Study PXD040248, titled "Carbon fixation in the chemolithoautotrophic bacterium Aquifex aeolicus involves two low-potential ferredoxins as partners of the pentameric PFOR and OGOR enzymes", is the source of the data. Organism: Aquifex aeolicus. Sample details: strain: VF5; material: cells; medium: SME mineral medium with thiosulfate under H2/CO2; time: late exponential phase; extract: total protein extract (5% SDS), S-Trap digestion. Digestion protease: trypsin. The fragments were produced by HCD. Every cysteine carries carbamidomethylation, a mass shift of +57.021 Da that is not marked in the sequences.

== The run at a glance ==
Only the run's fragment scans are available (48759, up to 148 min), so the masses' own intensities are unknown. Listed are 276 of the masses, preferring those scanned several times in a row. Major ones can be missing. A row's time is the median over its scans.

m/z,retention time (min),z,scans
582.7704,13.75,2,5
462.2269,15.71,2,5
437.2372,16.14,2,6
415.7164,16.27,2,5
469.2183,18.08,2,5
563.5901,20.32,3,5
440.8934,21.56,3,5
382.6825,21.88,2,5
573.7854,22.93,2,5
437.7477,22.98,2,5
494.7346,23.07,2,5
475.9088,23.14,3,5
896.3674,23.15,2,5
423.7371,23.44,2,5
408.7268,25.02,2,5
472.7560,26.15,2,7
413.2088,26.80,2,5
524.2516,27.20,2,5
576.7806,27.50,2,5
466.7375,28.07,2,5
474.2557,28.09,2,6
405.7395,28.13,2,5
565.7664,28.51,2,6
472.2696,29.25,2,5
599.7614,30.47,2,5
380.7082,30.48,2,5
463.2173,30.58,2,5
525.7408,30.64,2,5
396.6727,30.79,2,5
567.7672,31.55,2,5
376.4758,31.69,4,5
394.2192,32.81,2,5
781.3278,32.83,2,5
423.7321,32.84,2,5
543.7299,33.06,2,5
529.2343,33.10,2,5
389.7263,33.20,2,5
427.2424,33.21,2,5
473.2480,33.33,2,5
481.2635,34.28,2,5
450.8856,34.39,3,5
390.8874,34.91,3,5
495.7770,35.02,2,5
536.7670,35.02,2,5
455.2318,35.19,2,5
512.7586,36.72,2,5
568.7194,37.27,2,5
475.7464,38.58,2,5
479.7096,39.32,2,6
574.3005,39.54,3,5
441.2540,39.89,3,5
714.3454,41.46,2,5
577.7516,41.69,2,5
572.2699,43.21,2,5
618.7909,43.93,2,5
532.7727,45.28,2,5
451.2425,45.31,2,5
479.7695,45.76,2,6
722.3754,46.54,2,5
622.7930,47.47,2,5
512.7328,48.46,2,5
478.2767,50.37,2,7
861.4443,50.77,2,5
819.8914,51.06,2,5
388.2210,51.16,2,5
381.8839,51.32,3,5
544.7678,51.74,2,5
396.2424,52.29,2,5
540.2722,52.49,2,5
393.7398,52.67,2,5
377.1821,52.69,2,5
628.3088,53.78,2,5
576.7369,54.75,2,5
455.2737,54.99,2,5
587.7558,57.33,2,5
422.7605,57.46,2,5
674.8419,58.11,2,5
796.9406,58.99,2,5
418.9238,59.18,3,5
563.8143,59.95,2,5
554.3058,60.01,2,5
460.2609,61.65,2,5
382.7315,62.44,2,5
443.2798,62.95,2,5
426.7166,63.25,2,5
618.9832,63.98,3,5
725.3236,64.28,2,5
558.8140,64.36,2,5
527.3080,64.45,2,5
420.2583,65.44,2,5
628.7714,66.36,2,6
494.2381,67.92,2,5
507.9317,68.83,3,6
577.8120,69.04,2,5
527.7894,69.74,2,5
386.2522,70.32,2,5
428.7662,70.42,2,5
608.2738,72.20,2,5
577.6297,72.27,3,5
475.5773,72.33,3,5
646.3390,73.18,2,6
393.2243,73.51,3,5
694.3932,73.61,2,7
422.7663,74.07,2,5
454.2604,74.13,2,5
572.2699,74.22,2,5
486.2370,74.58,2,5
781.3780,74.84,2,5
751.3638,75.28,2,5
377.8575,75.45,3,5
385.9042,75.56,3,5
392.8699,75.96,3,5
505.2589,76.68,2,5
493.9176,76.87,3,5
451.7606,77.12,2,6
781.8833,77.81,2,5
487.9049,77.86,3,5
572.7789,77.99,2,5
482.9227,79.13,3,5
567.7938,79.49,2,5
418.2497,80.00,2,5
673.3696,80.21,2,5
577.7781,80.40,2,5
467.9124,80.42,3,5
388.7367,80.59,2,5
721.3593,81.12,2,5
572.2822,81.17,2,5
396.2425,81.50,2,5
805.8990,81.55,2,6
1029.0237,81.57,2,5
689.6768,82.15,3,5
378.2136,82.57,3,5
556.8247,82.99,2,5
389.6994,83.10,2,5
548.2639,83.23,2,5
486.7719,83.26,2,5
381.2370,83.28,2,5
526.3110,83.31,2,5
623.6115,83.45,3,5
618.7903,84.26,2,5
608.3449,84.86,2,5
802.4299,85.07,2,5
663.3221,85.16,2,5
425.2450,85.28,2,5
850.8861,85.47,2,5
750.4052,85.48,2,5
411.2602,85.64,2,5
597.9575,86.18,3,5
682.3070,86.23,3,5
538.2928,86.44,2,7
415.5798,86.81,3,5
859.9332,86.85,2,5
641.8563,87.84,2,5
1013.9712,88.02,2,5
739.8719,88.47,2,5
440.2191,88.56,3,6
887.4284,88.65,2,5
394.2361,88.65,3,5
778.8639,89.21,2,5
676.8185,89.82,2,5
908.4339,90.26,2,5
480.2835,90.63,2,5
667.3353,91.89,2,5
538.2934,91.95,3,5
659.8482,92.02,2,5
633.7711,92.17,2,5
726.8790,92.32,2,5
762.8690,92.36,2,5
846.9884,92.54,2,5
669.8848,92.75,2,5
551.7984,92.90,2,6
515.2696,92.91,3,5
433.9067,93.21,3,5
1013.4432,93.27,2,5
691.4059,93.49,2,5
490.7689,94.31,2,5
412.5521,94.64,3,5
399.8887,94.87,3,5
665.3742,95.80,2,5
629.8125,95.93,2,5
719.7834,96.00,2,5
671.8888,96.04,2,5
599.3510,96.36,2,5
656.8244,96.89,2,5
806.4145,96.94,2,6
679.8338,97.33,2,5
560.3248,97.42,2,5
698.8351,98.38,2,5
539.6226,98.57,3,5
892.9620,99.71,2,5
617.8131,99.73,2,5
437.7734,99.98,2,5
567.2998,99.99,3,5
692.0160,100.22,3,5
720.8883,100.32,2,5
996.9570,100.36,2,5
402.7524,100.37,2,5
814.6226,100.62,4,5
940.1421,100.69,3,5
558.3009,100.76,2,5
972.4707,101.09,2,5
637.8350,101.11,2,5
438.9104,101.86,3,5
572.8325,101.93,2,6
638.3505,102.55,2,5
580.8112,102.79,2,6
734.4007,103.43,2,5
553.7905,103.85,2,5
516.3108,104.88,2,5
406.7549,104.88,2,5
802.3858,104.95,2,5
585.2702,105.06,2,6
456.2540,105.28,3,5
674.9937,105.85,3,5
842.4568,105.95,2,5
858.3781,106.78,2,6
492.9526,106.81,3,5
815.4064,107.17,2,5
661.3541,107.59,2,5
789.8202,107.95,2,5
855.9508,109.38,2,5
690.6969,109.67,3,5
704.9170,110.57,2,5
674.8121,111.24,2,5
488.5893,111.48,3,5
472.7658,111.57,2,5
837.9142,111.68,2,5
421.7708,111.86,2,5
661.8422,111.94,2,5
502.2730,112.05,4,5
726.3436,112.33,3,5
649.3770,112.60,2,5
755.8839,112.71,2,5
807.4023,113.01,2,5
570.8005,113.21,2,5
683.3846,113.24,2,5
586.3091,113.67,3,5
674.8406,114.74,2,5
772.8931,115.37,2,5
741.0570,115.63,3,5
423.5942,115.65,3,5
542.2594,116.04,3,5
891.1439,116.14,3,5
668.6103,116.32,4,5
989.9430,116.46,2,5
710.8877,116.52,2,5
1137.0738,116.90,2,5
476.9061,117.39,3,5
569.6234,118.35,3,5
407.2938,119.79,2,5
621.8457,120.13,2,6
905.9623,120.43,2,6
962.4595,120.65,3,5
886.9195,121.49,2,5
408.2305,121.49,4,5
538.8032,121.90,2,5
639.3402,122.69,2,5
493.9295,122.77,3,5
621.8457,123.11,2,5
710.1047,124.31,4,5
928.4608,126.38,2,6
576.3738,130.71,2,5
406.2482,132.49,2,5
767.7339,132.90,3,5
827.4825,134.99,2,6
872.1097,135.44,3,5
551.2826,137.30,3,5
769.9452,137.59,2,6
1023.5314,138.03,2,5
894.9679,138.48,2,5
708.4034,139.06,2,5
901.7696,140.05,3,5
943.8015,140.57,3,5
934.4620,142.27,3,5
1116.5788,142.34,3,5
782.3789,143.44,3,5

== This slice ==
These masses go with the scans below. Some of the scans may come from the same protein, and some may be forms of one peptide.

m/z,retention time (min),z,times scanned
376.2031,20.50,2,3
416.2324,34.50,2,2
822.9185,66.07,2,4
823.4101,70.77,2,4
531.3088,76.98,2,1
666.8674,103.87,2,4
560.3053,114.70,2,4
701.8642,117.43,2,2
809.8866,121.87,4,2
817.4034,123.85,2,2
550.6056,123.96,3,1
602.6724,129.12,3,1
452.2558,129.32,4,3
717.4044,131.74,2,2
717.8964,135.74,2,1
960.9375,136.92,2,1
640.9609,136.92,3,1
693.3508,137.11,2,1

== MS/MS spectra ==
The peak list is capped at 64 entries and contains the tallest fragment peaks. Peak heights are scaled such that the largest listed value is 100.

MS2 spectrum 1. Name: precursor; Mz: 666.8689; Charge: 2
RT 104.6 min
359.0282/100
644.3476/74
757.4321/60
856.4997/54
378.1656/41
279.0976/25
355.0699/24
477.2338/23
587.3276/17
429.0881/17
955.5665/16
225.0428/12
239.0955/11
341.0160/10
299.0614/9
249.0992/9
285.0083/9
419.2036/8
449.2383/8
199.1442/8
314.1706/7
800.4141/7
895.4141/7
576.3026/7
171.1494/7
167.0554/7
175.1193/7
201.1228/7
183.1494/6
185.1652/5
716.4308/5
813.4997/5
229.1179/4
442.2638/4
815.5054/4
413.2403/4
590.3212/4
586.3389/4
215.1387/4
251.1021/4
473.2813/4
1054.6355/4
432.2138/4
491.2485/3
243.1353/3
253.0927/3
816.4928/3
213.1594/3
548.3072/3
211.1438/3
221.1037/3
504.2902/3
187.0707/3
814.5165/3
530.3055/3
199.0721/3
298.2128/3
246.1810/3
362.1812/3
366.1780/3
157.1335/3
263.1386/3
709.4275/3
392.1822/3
Best hit: YDVVVIGGGGAGLR (99%)
Ion assignments: 175.12: y1 +R; 473.28: y5; 530.31: y6 +G; 587.33: y7 +G; 644.35: y8 +G; 757.43: y9 +I; 856.50: y10 +V; 955.57: y11 +V; 1054.64: y12 +V; 279.10: b2 +YD; 378.17: b3 +V; 477.23: b4 +V; 576.30: b5 +V; 251.10: a2; 449.24: a4; 548.31: a5; 171.15: internal-VV-CO; 185.17: internal-VI-CO; 199.14: internal-VV; 213.16: internal-VI; 298.21: internal-VVV; 314.17: internal-DVV; 413.24: internal-DVVV

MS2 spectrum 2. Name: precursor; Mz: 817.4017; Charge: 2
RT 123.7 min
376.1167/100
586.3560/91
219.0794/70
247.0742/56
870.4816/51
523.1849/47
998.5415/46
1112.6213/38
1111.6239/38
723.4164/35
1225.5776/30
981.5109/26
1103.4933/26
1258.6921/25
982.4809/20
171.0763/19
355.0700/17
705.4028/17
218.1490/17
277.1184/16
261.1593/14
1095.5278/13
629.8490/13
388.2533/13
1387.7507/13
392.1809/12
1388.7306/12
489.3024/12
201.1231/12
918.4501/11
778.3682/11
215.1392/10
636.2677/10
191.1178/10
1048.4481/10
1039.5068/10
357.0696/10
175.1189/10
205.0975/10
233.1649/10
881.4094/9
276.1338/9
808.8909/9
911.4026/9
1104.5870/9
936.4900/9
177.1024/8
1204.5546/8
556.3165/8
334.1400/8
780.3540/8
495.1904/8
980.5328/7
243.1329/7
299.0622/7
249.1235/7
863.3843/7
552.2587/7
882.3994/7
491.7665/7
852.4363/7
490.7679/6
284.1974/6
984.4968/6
Best hit: DMEFIQFHPTGLAK (90%)
Ion assignments: 218.15: y2 +AK; 388.25: y4 +GL; 489.30: y5 +T; 586.36: y6 +P; 723.42: y7 +H; 870.48: y8 +F; 998.54: y9 +Q; 1111.62: y10 +I; 556.32: y10 2+; 1258.69: y11 +F; 629.85: y11 2+; 247.07: b2 +DM; 376.12: b3 +E; 523.18: b4 +F; 636.27: b5 +I; 911.40: b7 +QF; 1048.45: b8 +H; 201.12: y2-NH3; 705.40: y7-H2O; 980.53: y9-H2O; 981.51: y9-NH3; 490.77: y9-H2O 2+; 219.08: a2; 495.19: a4; 808.89: p-NH3 2+; 233.16: internal-FI-CO; 249.12: internal-EF-CO; 261.16: internal-FI; 276.13: internal-QF; 277.12: internal-EF; 1112.62: y10 iso1

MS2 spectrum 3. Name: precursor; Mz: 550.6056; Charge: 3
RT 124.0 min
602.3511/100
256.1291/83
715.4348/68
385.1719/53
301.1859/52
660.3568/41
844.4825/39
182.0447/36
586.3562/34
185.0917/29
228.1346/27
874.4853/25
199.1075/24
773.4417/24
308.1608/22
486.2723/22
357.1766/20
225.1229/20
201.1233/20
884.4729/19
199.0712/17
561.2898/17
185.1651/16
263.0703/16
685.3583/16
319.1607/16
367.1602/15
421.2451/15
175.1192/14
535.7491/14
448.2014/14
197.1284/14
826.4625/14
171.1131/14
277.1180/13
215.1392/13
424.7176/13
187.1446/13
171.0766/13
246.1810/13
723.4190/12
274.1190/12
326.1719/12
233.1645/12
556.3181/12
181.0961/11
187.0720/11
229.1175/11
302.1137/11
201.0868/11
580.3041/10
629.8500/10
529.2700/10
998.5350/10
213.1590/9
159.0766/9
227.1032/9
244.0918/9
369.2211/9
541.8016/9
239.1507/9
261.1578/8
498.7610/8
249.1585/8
Relative to scan 2, the neutral mass is about 16.01 Da heavier. The peaks in common include scan 2's y6, y7, y9, y10 2+ and y11 2+.
Best hit: DM[+15.9949]EFIQFHPTGLAK (90%)
Ion assignments: 586.36: y6; 723.42: y7 +H; 998.54: y9 +QF; 556.32: y10 2+ +I; 629.85: y11 2+ +F; 263.07: b2 +DM[+15.9949]; 201.12: y2-NH3; 685.36: y12-H2O 2+; 199.07: b2-CH4SO; 529.27: p-CH4SO 3+

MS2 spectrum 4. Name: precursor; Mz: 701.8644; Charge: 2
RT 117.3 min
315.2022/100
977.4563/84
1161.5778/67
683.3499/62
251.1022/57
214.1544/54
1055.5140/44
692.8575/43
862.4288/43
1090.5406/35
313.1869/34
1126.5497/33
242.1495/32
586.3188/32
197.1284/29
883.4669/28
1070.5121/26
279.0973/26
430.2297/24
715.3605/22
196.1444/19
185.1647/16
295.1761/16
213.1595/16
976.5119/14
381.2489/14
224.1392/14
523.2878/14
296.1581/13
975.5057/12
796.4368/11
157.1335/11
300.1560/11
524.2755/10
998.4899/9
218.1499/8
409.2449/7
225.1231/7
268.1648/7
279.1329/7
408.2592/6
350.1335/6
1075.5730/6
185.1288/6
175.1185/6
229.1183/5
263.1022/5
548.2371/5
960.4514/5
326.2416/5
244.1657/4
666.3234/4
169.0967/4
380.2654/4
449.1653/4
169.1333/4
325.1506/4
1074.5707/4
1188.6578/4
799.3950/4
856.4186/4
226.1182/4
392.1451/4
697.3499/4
Best hit: QLAIDFEGVDPAK (99%)
Ion assignments: 218.15: y2 +AK; 315.20: y3 +P; 430.23: y4 +D; 586.32: y6 +GV; 715.36: y7 +E; 862.43: y8 +F; 977.46: y9 +D; 1090.54: y10 +I; 1161.58: y11 +A; 242.15: b2 +QL; 313.19: b3 +A; 697.35: y7-H2O; 224.14: b2-H2O; 225.12: b2-NH3; 295.18: b3-H2O; 296.16: b3-NH3; 408.26: b4-H2O; 409.24: b4-NH3; 523.29: b5-H2O; 524.28: b5-NH3; 799.40: b7-H2O; 856.42: b8-H2O; 1070.51: b10-H2O; 214.15: a2; 692.86: p-H2O 2+; 157.13: internal-LA-CO; 169.10: internal-PA; 185.13: internal-LA; 229.12: internal-ID; 263.10: internal-DF; 300.16: internal-AID; 392.15: internal-DFE; 449.17: internal-DFEG
Probable co-eluting peptide: DYAGDSLPTFYR/2 at m/z 702.82, with 175.12: y1; 279.10: b2; 350.13: b3; 683.35: y5; 796.44: y6; 883.47: y7; 998.49: y8; 1055.51: y9; 1126.55: y10

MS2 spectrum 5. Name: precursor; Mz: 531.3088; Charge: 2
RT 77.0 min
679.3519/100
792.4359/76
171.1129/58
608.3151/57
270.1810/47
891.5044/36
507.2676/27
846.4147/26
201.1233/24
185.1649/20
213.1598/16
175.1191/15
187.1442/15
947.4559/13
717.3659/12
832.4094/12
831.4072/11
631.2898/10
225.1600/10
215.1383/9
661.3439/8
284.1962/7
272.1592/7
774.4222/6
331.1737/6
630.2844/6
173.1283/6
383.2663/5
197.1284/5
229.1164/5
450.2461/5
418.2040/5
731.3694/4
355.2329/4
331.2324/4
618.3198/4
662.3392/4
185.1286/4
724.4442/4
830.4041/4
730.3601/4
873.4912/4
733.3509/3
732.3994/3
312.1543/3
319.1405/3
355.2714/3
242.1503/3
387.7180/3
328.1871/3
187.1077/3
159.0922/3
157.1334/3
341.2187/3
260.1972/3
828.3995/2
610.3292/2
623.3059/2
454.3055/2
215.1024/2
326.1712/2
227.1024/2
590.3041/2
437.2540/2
Best hit: AVVLATGGFAR (99%)
Ion assignments: 175.12: y1 +R; 450.25: y4 +GFA; 507.27: y5 +G; 608.32: y6 +T; 679.35: y7 +A; 792.44: y8 +L; 891.50: y9 +V; 171.11: b2 +AV; 270.18: b3 +V; 383.27: b4 +L; 454.31: b5 +A; 590.30: y6-H2O; 661.34: y7-H2O; 331.17: y7-H2O 2+; 774.42: y8-H2O; 387.72: y8-H2O 2+; 873.49: y9-H2O; 437.25: y9-H2O 2+; 355.27: a4; 157.13: internal-LA-CO; 185.13: internal-LA; 185.16: internal-VL-CO; 213.16: internal-VL; 284.20: internal-VLA

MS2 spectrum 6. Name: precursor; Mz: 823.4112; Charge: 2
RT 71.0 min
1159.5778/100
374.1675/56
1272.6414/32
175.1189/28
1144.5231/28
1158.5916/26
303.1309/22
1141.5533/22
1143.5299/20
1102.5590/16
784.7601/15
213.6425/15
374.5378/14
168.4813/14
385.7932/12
Best hit: STNAIGN[+0.9840]TGDGQAVALR (70%); alternatively STNAIGNTGDGQ[+0.9840]AVALR (10%); alternatively other (20%)
The site of the modification is ambiguous.
Ion assignments for the leading candidate: 175.12: y1 +R; 1102.56: y11; 1159.58: y12 +G; 1272.64: y13 +I; 303.13: b3 +STN; 374.17: b4 +A; 1141.55: y12-H2O

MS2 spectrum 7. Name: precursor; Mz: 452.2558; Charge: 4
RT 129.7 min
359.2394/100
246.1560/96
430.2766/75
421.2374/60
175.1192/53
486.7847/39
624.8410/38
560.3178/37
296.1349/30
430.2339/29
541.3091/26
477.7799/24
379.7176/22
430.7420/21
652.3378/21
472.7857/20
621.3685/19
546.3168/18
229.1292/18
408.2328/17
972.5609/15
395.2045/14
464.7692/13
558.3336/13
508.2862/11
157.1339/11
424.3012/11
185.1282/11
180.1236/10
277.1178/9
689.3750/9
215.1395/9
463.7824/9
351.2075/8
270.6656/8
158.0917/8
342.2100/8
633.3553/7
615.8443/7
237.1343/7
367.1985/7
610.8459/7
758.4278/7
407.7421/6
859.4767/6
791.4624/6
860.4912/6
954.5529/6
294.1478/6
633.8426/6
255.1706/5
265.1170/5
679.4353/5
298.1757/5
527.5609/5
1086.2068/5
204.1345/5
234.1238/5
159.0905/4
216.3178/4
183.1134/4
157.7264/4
Best hit: TGHVLLHTLFEQALAR (99%)
Ion assignments: 175.12: y1 +R; 246.16: y2 +A; 359.24: y3 +L; 180.12: y3 2+; 430.28: y4 +A; 558.33: y5 +Q; 296.13: b3 +TGH; 395.20: b4 +V; 508.29: b5 +L; 621.37: b6 +L; 758.43: b7 +H; 379.72: b7 2+; 859.48: b8 +T; 972.56: b9 +L; 486.78: b9 2+; 560.32: b10 2+ +F; 624.84: b11 2+ +E; 158.09: y1-NH3; 229.13: y2-NH3; 342.21: y3-NH3; 541.31: y5-NH3; 421.24: b8-H2O 2+; 954.55: b9-H2O; 477.78: b9-H2O 2+; 157.13: internal-AL-CO; 185.13: internal-AL; 215.14: internal-TL; 237.13: internal-HV; 277.12: internal-FE

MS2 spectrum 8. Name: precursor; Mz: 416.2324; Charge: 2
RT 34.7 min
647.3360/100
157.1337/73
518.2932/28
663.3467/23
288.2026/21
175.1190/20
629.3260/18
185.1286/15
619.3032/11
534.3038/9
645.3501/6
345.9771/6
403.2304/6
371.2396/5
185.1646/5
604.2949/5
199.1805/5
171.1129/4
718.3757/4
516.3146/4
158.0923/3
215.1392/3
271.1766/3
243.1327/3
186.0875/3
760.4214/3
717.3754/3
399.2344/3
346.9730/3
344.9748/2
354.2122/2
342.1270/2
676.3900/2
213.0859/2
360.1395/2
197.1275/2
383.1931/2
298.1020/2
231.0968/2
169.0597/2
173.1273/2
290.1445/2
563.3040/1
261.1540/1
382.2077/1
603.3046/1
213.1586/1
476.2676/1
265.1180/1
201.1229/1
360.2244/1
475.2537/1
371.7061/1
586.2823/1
Best hit: AIETEIR (99%)
Ion assignments: 175.12: y1 +R; 288.20: y2 +I; 518.29: y4 +TE; 647.34: y5 +E; 760.42: y6 +I; 185.13: b2 +AI; 158.09: y1-NH3; 271.18: y2-NH3; 399.23: y3-H2O; 629.33: y5-H2O; 371.71: y6-H2O 2+; 157.13: a2; 213.09: internal-ET-H2O; 215.14: internal-IE-CO; 231.10: internal-ET; 243.13: internal-IE; 342.13: internal-ETE-H2O; 360.14: internal-ETE

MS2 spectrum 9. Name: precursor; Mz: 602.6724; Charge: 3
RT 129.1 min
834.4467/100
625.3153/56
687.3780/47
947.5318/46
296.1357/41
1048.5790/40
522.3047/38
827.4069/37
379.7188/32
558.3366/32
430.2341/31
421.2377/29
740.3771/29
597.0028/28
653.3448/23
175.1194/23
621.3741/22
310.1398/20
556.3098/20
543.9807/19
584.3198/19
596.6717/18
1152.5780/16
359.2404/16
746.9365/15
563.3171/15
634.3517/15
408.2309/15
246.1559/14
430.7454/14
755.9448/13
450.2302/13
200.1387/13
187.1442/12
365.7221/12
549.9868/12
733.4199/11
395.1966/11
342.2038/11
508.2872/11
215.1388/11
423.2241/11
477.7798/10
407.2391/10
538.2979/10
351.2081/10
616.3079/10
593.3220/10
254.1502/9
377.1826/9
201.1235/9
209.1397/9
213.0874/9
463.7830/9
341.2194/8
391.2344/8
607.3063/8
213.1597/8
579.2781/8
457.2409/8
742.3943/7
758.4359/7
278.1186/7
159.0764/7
The same neutral mass as scan 7, in a different charge state. Shared peaks include that scan's b5, b6, b7, b7 2+, y1, y2, y3 and y5.
Best hit: TGHVLLHTLFEQALAR (99%)
Ion assignments: 175.12: y1 +R; 246.16: y2 +A; 359.24: y3 +L; 558.34: y5 +QA; 687.38: y6 +E; 834.45: y7 +F; 947.53: y8 +L; 1048.58: y9 +T; 593.32: y10 2+ +H; 755.94: y13 2+ +VLL; 549.99: y14 3+ +H; 159.08: b2 +TG; 296.14: b3 +H; 508.29: b5 +VL; 621.37: b6 +L; 758.44: b7 +H; 379.72: b7 2+; 584.32: y10-H2O 2+; 746.94: y13-H2O 2+; 421.24: b8-H2O 2+; 477.78: b9-H2O 2+; 596.67: p-H2O 3+; 597.00: p-NH3 3+; 187.14: internal-TL-CO; 213.16: internal-VL; 215.14: internal-TL; 407.24: internal-GHVL
Probable co-eluting peptide: ASLGQVPPDLSSMYLAR/3 at m/z 602.31, with 457.24: b5; 522.30: y4; 556.31: b6; 653.34: y5; 740.38: y6; 827.41: y7; 1152.58: y10

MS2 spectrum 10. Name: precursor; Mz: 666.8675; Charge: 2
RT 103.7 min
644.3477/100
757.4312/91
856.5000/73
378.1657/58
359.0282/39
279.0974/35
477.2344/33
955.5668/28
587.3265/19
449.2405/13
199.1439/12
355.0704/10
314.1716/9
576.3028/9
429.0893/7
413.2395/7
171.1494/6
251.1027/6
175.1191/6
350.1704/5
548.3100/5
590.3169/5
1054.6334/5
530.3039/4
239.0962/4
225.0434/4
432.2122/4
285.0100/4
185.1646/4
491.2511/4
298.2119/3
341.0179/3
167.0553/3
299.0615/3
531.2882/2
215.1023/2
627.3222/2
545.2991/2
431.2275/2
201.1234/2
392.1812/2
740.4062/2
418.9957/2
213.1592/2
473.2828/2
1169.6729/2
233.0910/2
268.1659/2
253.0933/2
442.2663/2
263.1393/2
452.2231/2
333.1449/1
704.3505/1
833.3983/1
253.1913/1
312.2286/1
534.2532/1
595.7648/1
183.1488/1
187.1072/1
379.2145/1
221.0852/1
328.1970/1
The same precursor as scan 1. The peaks in common include scan 1's y5, y6, y7, y8, y9, y10, y11 and y12.
Best hit: YDVVVIGGGGAGLR (99%)
Ion assignments: 175.12: y1 +R; 473.28: y5; 530.30: y6 +G; 587.33: y7 +G; 644.35: y8 +G; 757.43: y9 +I; 856.50: y10 +V; 955.57: y11 +V; 1054.63: y12 +V; 1169.67: y13 +D; 279.10: b2 +YD; 378.17: b3 +V; 477.23: b4 +V; 576.30: b5 +V; 328.20: y3-NH3; 627.32: y8-NH3; 740.41: y9-NH3; 251.10: a2; 350.17: a3; 449.24: a4; 548.31: a5; 171.15: internal-VV-CO; 185.16: internal-VI-CO; 187.11: internal-DV-CO; 199.14: internal-VV; 213.16: internal-VI; 215.10: internal-DV; 298.21: internal-VVV; 312.23: internal-VVI; 314.17: internal-DVV; 413.24: internal-DVVV

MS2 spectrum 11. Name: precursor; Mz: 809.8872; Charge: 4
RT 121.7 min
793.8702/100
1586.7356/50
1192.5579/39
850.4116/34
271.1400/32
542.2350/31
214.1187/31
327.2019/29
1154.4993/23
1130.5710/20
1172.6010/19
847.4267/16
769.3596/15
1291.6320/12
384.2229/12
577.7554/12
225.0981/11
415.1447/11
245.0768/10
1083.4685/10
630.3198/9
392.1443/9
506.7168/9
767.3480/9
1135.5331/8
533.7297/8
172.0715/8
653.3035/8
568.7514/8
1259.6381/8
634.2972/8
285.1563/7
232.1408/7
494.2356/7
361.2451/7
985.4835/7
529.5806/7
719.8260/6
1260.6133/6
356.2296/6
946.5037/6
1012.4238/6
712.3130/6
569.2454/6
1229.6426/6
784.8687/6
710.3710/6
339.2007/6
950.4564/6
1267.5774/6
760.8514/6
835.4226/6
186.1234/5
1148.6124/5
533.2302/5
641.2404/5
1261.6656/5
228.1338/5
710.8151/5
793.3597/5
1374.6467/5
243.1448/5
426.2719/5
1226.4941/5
Best hit: SHTGAAQGGMNAALGNVIPDDSPEVHAYDTIK (99%)
Ion assignments: 361.25: y3 +TIK; 710.37: y6 +AYD; 847.43: y7 +H; 946.50: y8 +V; 1172.60: y10 +PE; 1259.64: y11 +S; 630.32: y11 2+; 1374.65: y12 +D; 1586.74: y14 +PD; 793.87: y14 2+; 529.58: y14 3+; 850.41: y15 2+ +I; 985.48: y18 2+ +GNV; 225.10: b2 +SH; 653.30: b7; 767.35: b9 +GG; 1012.42: b11 +MN; 506.72: b11 2+; 1083.47: b12 +A; 542.24: b12 2+; 1154.50: b13 +A; 577.76: b13 2+; 1267.58: b14 +L; 634.30: b14 2+; 719.83: b16 2+ +GN; 769.36: b17 2+ +V; 784.87: y14-H2O 2+; 533.23: b12-H2O 2+; 533.73: b12-NH3 2+; 568.75: b13-H2O 2+; 569.25: b13-NH3 2+; 710.82: b16-H2O 2+; 760.85: b17-NH3 2+; 172.07: internal-GN; 186.12: internal-NV-CO; 214.12: internal-NV; 271.14: internal-AAQ; 285.16: internal-LGN; 327.20: internal-NVI; 384.22: internal-LGNV; 415.14: internal-PDDS; 641.24: internal-PDDSPE

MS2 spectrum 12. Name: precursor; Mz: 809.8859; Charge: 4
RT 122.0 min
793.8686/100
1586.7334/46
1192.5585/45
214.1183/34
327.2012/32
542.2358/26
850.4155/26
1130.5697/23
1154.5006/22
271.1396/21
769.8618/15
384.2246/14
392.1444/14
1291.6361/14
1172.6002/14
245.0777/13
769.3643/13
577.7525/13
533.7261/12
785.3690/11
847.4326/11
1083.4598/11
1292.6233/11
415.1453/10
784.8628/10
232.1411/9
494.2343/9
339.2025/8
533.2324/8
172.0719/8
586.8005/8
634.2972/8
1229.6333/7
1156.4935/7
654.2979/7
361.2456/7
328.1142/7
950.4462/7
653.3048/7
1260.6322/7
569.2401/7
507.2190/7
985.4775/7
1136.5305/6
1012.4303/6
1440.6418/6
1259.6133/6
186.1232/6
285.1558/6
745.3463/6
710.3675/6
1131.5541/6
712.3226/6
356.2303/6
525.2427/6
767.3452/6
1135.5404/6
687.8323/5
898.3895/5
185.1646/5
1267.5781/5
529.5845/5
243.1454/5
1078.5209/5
Same precursor as scan 11 and at about the same time. Shared peaks include that scan's y6, y7, y10, y14, y14 2+, y14 3+, y15 2+ and y18 2+.
Best hit: SHTGAAQGGMNAALGNVIPDDSPEVHAYDTIK (99%)
Ion assignments: 361.25: y3 +TIK; 710.37: y6 +AYD; 847.43: y7 +H; 1172.60: y10 +PEV; 586.80: y10 2+; 687.83: y12 2+ +DS; 745.35: y13 2+ +D; 1586.73: y14 +P; 793.87: y14 2+; 529.58: y14 3+; 850.42: y15 2+ +I; 985.48: y18 2+ +GNV; 1292.62: y25 2+; 525.24: b6; 653.30: b7 +Q; 767.35: b9 +GG; 898.39: b10 +M; 1012.43: b11 +N; 1083.46: b12 +A; 542.24: b12 2+; 1154.50: b13 +A; 577.75: b13 2+; 1267.58: b14 +L; 634.30: b14 2+; 769.36: b17 2+ +GNV; 784.86: y14-H2O 2+; 533.23: b12-H2O 2+; 533.73: b12-NH3 2+; 569.24: b13-NH3 2+; 654.30: b15-NH3 2+; 172.07: internal-GN; 186.12: internal-NV-CO; 214.12: internal-NV; 271.14: internal-AAQ; 285.16: internal-LGN; 327.20: internal-NVI; 328.11: internal-PDD; 384.22: internal-LGNV; 415.15: internal-PDDS; 769.86: b17 2+ iso1; 785.37: y14-H2O 2+ iso1

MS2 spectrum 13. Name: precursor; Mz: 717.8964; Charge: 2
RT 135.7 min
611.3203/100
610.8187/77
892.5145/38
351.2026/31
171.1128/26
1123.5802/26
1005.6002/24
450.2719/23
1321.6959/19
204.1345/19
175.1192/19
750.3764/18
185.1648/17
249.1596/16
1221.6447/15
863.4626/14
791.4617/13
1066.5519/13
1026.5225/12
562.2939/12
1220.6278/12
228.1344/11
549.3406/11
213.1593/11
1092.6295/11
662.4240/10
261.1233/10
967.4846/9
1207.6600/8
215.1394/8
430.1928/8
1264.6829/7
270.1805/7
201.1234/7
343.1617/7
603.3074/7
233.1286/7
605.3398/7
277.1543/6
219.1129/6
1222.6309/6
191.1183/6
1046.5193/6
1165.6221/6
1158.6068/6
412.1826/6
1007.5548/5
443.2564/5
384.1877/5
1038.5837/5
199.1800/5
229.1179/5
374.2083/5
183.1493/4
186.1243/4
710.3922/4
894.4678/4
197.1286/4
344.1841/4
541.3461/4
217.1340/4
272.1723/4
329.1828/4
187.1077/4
Best hit: LGGN[+0.9840]SLTELVVFGK (99%)
Ion assignments: 204.13: y2 +GK; 351.20: y3 +F; 450.27: y4 +V; 549.34: y5 +V; 662.42: y6 +L; 791.46: y7 +E; 892.51: y8 +T; 1005.60: y9 +L; 1092.63: y10 +S; 1207.66: y11 +N[+0.9840]; 1264.68: y12 +G; 1321.70: y13 +G; 171.11: b2 +LG; 228.13: b3 +G; 343.16: b4 +N[+0.9840]; 430.19: b5 +S; 186.12: y2-H2O; 187.11: y2-NH3; 412.18: b5-H2O; 344.18: internal-LTE

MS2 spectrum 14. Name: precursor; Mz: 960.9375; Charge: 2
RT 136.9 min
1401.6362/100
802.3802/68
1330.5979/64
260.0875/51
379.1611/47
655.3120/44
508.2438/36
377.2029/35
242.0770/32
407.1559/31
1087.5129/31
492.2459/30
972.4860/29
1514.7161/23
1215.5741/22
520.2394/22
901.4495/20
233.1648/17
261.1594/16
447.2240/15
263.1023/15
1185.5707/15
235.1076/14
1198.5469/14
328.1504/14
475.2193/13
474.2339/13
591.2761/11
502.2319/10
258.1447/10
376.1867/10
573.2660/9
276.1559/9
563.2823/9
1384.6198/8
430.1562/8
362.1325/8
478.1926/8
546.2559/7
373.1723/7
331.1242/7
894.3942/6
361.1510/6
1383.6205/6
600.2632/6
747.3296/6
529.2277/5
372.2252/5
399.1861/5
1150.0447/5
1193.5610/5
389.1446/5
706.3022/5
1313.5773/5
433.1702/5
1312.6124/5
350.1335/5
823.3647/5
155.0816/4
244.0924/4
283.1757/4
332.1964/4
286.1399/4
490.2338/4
Best hit: GSDFLADQDAVFFMTEK (99%)
Ion assignments: 276.16: y2 +EK; 377.20: y3 +T; 508.24: y4 +M; 655.31: y5 +F; 802.38: y6 +F; 901.45: y7 +V; 972.49: y8 +A; 1087.51: y9 +D; 1215.57: y10 +Q; 1330.60: y11 +D; 1401.64: y12 +A; 1514.72: y13 +L; 260.09: b3 +GSD; 407.16: b4 +F; 520.24: b5 +L; 591.28: b6 +A; 706.30: b7 +D; 258.14: y2-H2O; 490.23: y4-H2O; 1198.55: y10-NH3; 1313.58: y11-NH3; 1383.62: y12-H2O; 1384.62: y12-NH3; 242.08: b3-H2O; 389.14: b4-H2O; 502.23: b5-H2O; 573.27: b6-H2O; 379.16: a4; 492.25: a5; 563.28: a6; 233.16: internal-FL-CO; 235.11: internal-DF-CO; 244.09: internal-DQ; 261.16: internal-FL; 263.10: internal-DF; 286.14: internal-DAV; 332.20: internal-FLA; 350.13: internal-SDF; 376.19: internal-DFL; 430.16: internal-ADQD; 447.22: internal-DFLA

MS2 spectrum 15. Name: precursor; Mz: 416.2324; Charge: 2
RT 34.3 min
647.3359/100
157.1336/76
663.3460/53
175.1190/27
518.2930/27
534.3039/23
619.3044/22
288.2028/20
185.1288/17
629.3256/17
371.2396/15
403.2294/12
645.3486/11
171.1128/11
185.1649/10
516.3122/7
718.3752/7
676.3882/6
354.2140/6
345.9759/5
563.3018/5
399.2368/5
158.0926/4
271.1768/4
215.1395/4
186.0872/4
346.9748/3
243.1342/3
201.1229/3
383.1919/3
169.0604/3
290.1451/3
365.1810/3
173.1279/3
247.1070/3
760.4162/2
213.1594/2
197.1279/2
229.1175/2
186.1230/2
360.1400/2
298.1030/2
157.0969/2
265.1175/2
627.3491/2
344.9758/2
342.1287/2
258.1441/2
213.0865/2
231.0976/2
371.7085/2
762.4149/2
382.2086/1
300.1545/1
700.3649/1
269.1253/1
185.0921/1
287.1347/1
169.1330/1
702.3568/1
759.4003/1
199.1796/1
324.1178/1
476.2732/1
Same precursor as scan 8 and at about the same time. Recurring here: that scan's b2, y1, y2, y4, y5 and y6.
Best hit: AIETEIR (98%)
Ion assignments: 175.12: y1 +R; 288.20: y2 +I; 518.29: y4 +TE; 647.34: y5 +E; 760.42: y6 +I; 185.13: b2 +AI; 158.09: y1-NH3; 271.18: y2-NH3; 399.24: y3-H2O; 629.33: y5-H2O; 371.71: y6-H2O 2+; 157.13: a2; 213.09: internal-ET-H2O; 215.14: internal-IE-CO; 231.10: internal-ET; 243.13: internal-IE; 342.13: internal-ETE-H2O; 360.14: internal-ETE
Probable co-eluting peptide: AVEYPVR/2 at m/z 417.23, with 171.11: b2; 300.15: b3; 371.24: y3; 534.30: y4; 663.35: y5; 762.41: y6

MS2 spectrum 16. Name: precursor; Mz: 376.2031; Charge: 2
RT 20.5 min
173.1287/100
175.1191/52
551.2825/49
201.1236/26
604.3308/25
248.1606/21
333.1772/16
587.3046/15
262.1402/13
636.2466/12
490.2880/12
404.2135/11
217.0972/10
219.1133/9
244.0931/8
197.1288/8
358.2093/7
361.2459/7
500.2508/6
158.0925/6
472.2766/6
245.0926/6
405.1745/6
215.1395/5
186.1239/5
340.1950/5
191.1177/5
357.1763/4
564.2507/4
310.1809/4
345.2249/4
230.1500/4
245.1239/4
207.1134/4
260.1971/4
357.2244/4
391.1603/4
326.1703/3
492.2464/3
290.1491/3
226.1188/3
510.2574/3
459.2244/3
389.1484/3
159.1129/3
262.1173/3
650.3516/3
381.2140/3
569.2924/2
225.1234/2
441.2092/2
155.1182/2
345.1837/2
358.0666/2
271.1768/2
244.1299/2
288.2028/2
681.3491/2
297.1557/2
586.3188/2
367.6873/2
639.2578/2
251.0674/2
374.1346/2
Best hit: TVFAADK (99%)
Ion assignments: 262.14: y2 +DK; 333.18: y3 +A; 404.21: y4 +A; 551.28: y5 +F; 650.35: y6 +V; 201.12: b2 +TV; 244.13: y2-H2O; 173.13: a2; 367.69: p-NH3 2+; 290.15: internal-FAA; 405.17: internal-FAAD

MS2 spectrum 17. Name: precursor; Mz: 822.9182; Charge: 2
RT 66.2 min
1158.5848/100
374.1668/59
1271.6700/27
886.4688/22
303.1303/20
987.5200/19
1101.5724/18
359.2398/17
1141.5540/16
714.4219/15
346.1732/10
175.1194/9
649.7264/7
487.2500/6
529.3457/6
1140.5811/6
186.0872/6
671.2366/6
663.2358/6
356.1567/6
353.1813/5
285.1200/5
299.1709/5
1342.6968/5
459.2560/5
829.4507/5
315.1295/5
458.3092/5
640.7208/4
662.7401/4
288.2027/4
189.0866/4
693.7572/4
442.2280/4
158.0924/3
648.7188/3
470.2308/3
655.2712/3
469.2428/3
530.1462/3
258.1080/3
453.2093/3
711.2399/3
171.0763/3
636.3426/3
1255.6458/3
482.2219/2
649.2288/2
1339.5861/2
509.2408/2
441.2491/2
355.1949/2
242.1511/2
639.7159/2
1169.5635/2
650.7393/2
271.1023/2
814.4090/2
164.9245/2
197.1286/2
Best hit: STNAIGNTGDGQAVALR (99%)
Ion assignments: 175.12: y1 +R; 288.20: y2 +L; 359.24: y3 +A; 458.31: y4 +V; 529.35: y5 +A; 714.42: y7 +GQ; 829.45: y8 +D; 886.47: y9 +G; 987.52: y10 +T; 1101.57: y11 +N; 1158.58: y12 +G; 1271.67: y13 +I; 636.34: y13 2+; 1342.70: y14 +A; 189.09: b2 +ST; 303.13: b3 +N; 374.17: b4 +A; 487.25: b5 +I; 158.09: y1-NH3; 1140.58: y12-H2O; 1141.55: y12-NH3; 171.08: b2-H2O; 285.12: b3-H2O; 356.16: b4-H2O; 469.24: b5-H2O; 346.17: a4; 459.26: a5; 814.41: p-NH3 2+; 186.09: internal-NA; 242.15: internal-AIG; 299.17: internal-NAI

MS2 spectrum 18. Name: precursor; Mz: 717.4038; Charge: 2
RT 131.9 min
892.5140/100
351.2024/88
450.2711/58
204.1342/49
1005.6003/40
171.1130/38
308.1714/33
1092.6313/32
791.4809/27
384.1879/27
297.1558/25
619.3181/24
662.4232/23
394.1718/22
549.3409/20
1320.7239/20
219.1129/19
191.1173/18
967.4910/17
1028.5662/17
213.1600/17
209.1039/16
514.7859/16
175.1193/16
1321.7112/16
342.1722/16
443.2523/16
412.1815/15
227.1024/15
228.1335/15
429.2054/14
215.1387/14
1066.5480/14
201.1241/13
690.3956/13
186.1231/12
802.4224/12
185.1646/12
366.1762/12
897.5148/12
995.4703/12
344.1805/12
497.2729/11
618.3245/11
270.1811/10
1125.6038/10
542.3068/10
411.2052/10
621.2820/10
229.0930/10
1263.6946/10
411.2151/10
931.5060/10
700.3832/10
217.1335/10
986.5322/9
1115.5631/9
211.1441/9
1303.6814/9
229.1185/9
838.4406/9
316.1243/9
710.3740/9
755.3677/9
Relative to scan 13, this peptide measures about 0.99 Da lighter. Shared peaks include that scan's y2, y3, y4, y5, y6, y8, y9 and y10. Moved by the same mass: that scan's b5 to 429.21, y12 to 1263.69, y13 to 1320.72.
Best hit: LGGNSLTELVVFGK (99%)
Ion assignments: 204.13: y2 +GK; 351.20: y3 +F; 450.27: y4 +V; 549.34: y5 +V; 662.42: y6 +L; 892.51: y8 +TE; 1005.60: y9 +L; 1092.63: y10 +S; 1263.69: y12 +GN; 1320.72: y13 +G; 171.11: b2 +LG; 228.13: b3 +G; 429.21: b5 +NS; 186.12: y2-H2O; 1303.68: y13-NH3; 412.18: b5-NH3; 185.16: internal-LV-CO; 201.12: internal-SL; 213.16: internal-LV; 215.14: internal-LT; 229.09: internal-GGN; 316.12: internal-GGNS; 344.18: internal-LTE; 443.25: internal-TELV

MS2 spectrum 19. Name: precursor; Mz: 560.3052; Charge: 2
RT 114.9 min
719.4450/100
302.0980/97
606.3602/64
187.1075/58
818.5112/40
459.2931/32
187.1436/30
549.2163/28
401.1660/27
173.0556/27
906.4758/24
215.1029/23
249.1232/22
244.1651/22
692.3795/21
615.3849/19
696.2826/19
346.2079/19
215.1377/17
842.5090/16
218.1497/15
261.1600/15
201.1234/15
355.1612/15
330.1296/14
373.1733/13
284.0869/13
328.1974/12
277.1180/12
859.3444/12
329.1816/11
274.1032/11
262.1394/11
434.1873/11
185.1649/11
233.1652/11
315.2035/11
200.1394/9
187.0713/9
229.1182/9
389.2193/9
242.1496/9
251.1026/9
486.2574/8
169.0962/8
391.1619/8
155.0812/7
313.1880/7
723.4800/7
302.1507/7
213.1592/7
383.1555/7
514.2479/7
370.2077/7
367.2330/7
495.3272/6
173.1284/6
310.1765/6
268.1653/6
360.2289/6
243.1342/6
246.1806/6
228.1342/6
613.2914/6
Best hit: N[+0.9840]GEVLFLQAK (98%)
Ion assignments: 218.15: y2 +AK; 346.21: y3 +Q; 459.29: y4 +L; 606.36: y5 +F; 719.45: y6 +L; 360.23: y6 2+; 818.51: y7 +V; 173.06: b2 +N[+0.9840]G; 302.10: b3 +E; 401.17: b4 +V; 514.25: b5 +L; 200.14: y2-H2O; 201.12: y2-NH3; 328.20: y3-H2O; 329.18: y3-NH3; 284.09: b3-H2O; 383.16: b4-H2O; 274.10: a3; 373.17: a4; 486.26: a5; 185.16: internal-VL-CO; 187.07: internal-GE; 213.16: internal-VL; 229.12: internal-EV; 233.17: internal-LF-CO; 242.15: internal-LQ; 261.16: internal-LF; 313.19: internal-LQA; 389.22: internal-FLQ

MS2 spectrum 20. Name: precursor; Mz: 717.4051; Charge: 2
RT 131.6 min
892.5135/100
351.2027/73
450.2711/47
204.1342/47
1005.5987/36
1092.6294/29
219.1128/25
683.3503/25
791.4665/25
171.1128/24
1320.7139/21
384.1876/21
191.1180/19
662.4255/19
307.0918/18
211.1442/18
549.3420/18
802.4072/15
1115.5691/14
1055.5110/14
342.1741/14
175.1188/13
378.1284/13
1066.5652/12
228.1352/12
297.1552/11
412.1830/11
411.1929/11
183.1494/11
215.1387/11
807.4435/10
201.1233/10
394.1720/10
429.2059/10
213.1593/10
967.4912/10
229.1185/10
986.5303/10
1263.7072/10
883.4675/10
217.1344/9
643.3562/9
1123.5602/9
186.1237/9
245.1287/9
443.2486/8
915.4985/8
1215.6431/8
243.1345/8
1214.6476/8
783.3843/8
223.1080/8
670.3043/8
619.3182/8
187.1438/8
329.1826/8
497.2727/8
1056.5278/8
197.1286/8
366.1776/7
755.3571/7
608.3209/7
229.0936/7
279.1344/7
The same precursor as scan 18 and at about the same time. Shared peaks include that scan's y3, y4, y5, y6, y8, y9, y10 and y13.
Best hit: LGGNSLTELVVFGK (99%)
Ion assignments: 204.13: y2 +GK; 351.20: y3 +F; 450.27: y4 +V; 549.34: y5 +V; 662.43: y6 +L; 791.47: y7 +E; 892.51: y8 +T; 1005.60: y9 +L; 1092.63: y10 +S; 1320.71: y13 +GGN; 171.11: b2 +LG; 228.14: b3 +G; 342.17: b4 +N; 429.21: b5 +S; 186.12: y2-H2O; 412.18: b5-NH3; 755.36: b8-NH3; 187.14: internal-LT-CO; 197.13: internal-LT-H2O; 201.12: internal-SL; 213.16: internal-LV; 215.14: internal-LT; 229.09: internal-GGN; 243.13: internal-EL; 443.25: internal-TELV

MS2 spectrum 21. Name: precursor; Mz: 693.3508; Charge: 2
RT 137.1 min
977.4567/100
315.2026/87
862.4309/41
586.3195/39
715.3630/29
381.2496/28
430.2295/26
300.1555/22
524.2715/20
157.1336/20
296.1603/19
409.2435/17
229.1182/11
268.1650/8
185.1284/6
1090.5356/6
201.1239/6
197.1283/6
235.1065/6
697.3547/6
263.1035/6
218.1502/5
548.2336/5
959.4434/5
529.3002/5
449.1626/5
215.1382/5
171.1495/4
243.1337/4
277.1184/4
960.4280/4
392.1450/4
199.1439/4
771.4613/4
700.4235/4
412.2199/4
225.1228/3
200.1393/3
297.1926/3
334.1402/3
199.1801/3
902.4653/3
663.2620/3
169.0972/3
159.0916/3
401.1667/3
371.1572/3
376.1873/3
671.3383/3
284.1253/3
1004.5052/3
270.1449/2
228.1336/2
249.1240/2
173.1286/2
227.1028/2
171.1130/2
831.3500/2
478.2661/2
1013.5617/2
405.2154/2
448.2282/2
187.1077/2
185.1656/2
Relative to scan 4, the neutral mass is about 17.03 Da lighter. Shared peaks include scan 4's y2, y3, y4, y6, y7, y8, y9 and y10. Shifted by that mass: scan 4's b2 to 225.12, b3 to 296.16.
Best hit: [-17.0265]-QLAIDFEGVDPAK (99%)
Ion assignments: 218.15: y2 +AK; 315.20: y3 +P; 430.23: y4 +D; 529.30: y5 +V; 586.32: y6 +G; 715.36: y7 +E; 862.43: y8 +F; 977.46: y9 +D; 1090.54: y10 +I; 225.12: b2 +[-17.0265]-QL; 296.16: b3 +A; 409.24: b4 +I; 524.27: b5 +D; 671.34: b6 +F; 200.14: y2-H2O; 201.12: y2-NH3; 297.19: y3-H2O; 412.22: y4-H2O; 697.35: y7-H2O; 959.44: y9-H2O; 960.43: y9-NH3; 197.13: a2; 268.17: a3; 381.25: a4; 157.13: internal-LA-CO; 169.10: internal-PA; 185.13: internal-LA; 229.12: internal-ID; 235.11: internal-DF-CO; 249.12: internal-FE-CO; 263.10: internal-DF; 277.12: internal-FE; 284.13: internal-DPA; 300.16: internal-AID; 334.14: internal-FEG; 376.19: internal-IDF; 392.15: internal-DFE; 401.17: internal-EGVD

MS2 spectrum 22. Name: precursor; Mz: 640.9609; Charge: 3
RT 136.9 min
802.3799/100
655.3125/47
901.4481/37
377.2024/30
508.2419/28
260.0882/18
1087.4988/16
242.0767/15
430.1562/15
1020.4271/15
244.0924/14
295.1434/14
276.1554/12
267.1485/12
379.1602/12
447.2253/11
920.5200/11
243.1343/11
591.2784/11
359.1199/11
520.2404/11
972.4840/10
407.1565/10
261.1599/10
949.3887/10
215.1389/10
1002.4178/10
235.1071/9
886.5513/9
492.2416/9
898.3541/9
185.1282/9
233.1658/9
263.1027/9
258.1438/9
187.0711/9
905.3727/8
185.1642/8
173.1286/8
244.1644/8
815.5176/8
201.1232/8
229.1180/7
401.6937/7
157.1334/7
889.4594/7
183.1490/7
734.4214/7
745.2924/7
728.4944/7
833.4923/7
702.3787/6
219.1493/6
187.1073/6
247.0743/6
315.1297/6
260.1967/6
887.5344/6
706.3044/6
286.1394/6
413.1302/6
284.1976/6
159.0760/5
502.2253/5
The same neutral mass as scan 14, at another charge and at about the same time. The peaks in common include scan 14's b7, y2, y3, y4, y5, y6, y7 and y8.
Best hit: GSDFLADQDAVFFMTEK (99%)
Ion assignments: 276.16: y2 +EK; 377.20: y3 +T; 508.24: y4 +M; 655.31: y5 +F; 802.38: y6 +F; 401.69: y6 2+; 901.45: y7 +V; 972.48: y8 +A; 260.09: b3 +GSD; 407.16: b4 +F; 520.24: b5 +L; 591.28: b6 +A; 706.30: b7 +D; 949.39: b9 +QD; 1020.43: b10 +A; 258.14: y2-H2O; 242.08: b3-H2O; 502.23: b5-H2O; 1002.42: b10-H2O; 379.16: a4; 492.24: a5; 157.13: internal-LA-CO; 159.08: internal-AD-CO; 185.13: internal-LA; 187.07: internal-AD; 233.17: internal-FL-CO; 235.11: internal-DF-CO; 244.09: internal-DQ; 261.16: internal-FL; 263.10: internal-DF; 267.15: internal-FF-CO; 286.14: internal-DAV; 295.14: internal-FF; 315.13: internal-ADQ; 359.12: internal-DQD; 430.16: internal-ADQD; 447.23: internal-DFLA

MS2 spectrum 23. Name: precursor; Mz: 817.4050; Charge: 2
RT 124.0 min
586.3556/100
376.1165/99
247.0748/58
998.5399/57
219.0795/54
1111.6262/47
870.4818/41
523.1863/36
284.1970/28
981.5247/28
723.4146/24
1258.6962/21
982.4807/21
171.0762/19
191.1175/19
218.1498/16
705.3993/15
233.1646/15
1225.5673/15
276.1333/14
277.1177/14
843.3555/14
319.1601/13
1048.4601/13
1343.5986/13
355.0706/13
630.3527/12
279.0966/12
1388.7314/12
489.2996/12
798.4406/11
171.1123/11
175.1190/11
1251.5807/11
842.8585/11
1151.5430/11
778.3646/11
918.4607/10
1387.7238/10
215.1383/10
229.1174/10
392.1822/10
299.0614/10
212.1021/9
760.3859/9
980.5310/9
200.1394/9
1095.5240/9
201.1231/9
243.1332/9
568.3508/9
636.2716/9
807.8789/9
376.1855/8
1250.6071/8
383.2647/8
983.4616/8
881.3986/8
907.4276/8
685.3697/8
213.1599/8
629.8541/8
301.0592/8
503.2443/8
The same precursor as scan 2 and at about the same time. Shared peaks include that scan's y5, y6, y7, y8, y9, y10, y11 and y11 2+.
Best hit: DMEFIQFHPTGLAK (99%)
Ion assignments: 218.15: y2 +AK; 489.30: y5 +TGL; 586.36: y6 +P; 723.41: y7 +H; 870.48: y8 +F; 998.54: y9 +Q; 1111.63: y10 +I; 1258.70: y11 +F; 629.85: y11 2+; 1387.72: y12 +E; 247.07: b2 +DM; 376.12: b3 +E; 523.19: b4 +F; 636.27: b5 +I; 1048.46: b8 +QFH; 200.14: y2-H2O; 201.12: y2-NH3; 568.35: y6-H2O; 705.40: y7-H2O; 980.53: y9-H2O; 981.52: y9-NH3; 685.37: y12-H2O 2+; 219.08: a2; 171.11: internal-GL; 276.13: internal-QF; 277.12: internal-EF; 1388.73: y12 iso1

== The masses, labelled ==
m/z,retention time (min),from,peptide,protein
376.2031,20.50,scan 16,TVFAADK,frdA
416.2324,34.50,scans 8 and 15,AIETEIR,frdA
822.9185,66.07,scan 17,STNAIGNTGDGQAVALR,frdA
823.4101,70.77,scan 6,STNAIGN[+0.9840]TGDGQAVALR (uncertain),"frdA, if the peptide is right"
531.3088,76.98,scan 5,AVVLATGGFAR,frdA
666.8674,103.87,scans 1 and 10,YDVVVIGGGGAGLR,frdA
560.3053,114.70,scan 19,N[+0.9840]GEVLFLQAK,frdA
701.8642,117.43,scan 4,QLAIDFEGVDPAK,frdA
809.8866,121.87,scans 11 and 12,SHTGAAQGGMNAALGNVIPDDSPEVHAYDTIK,frdA
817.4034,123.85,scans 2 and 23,DMEFIQFHPTGLAK,frdA
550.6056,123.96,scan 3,DM[+15.9949]EFIQFHPTGLAK,frdA
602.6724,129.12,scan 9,TGHVLLHTLFEQALAR,frdA
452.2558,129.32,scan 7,TGHVLLHTLFEQALAR,frdA
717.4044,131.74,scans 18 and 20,LGGNSLTELVVFGK,frdA
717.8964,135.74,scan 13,LGGN[+0.9840]SLTELVVFGK,frdA
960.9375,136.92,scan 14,GSDFLADQDAVFFMTEK,frdA
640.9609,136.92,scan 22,GSDFLADQDAVFFMTEK,frdA
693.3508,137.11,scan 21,[-17.0265]-QLAIDFEGVDPAK,frdA

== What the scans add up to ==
- Scans 1, 2, 3, 4, 5, 7, 8, 9, 10, 11, 12, 13, 14, 15, 16, 17, 18, 19, 20, 21, 22 and 23: 12 peptides of Succinate dehydrogenase flavoprotein subunit (frdA, O66855). These scans cover residues 6-19, 43-91, 127-149, 180-200, 206-222, 229-242, 286-292, 326-338 and 386-399 of its 571 residues. Scan 6 may belong here too.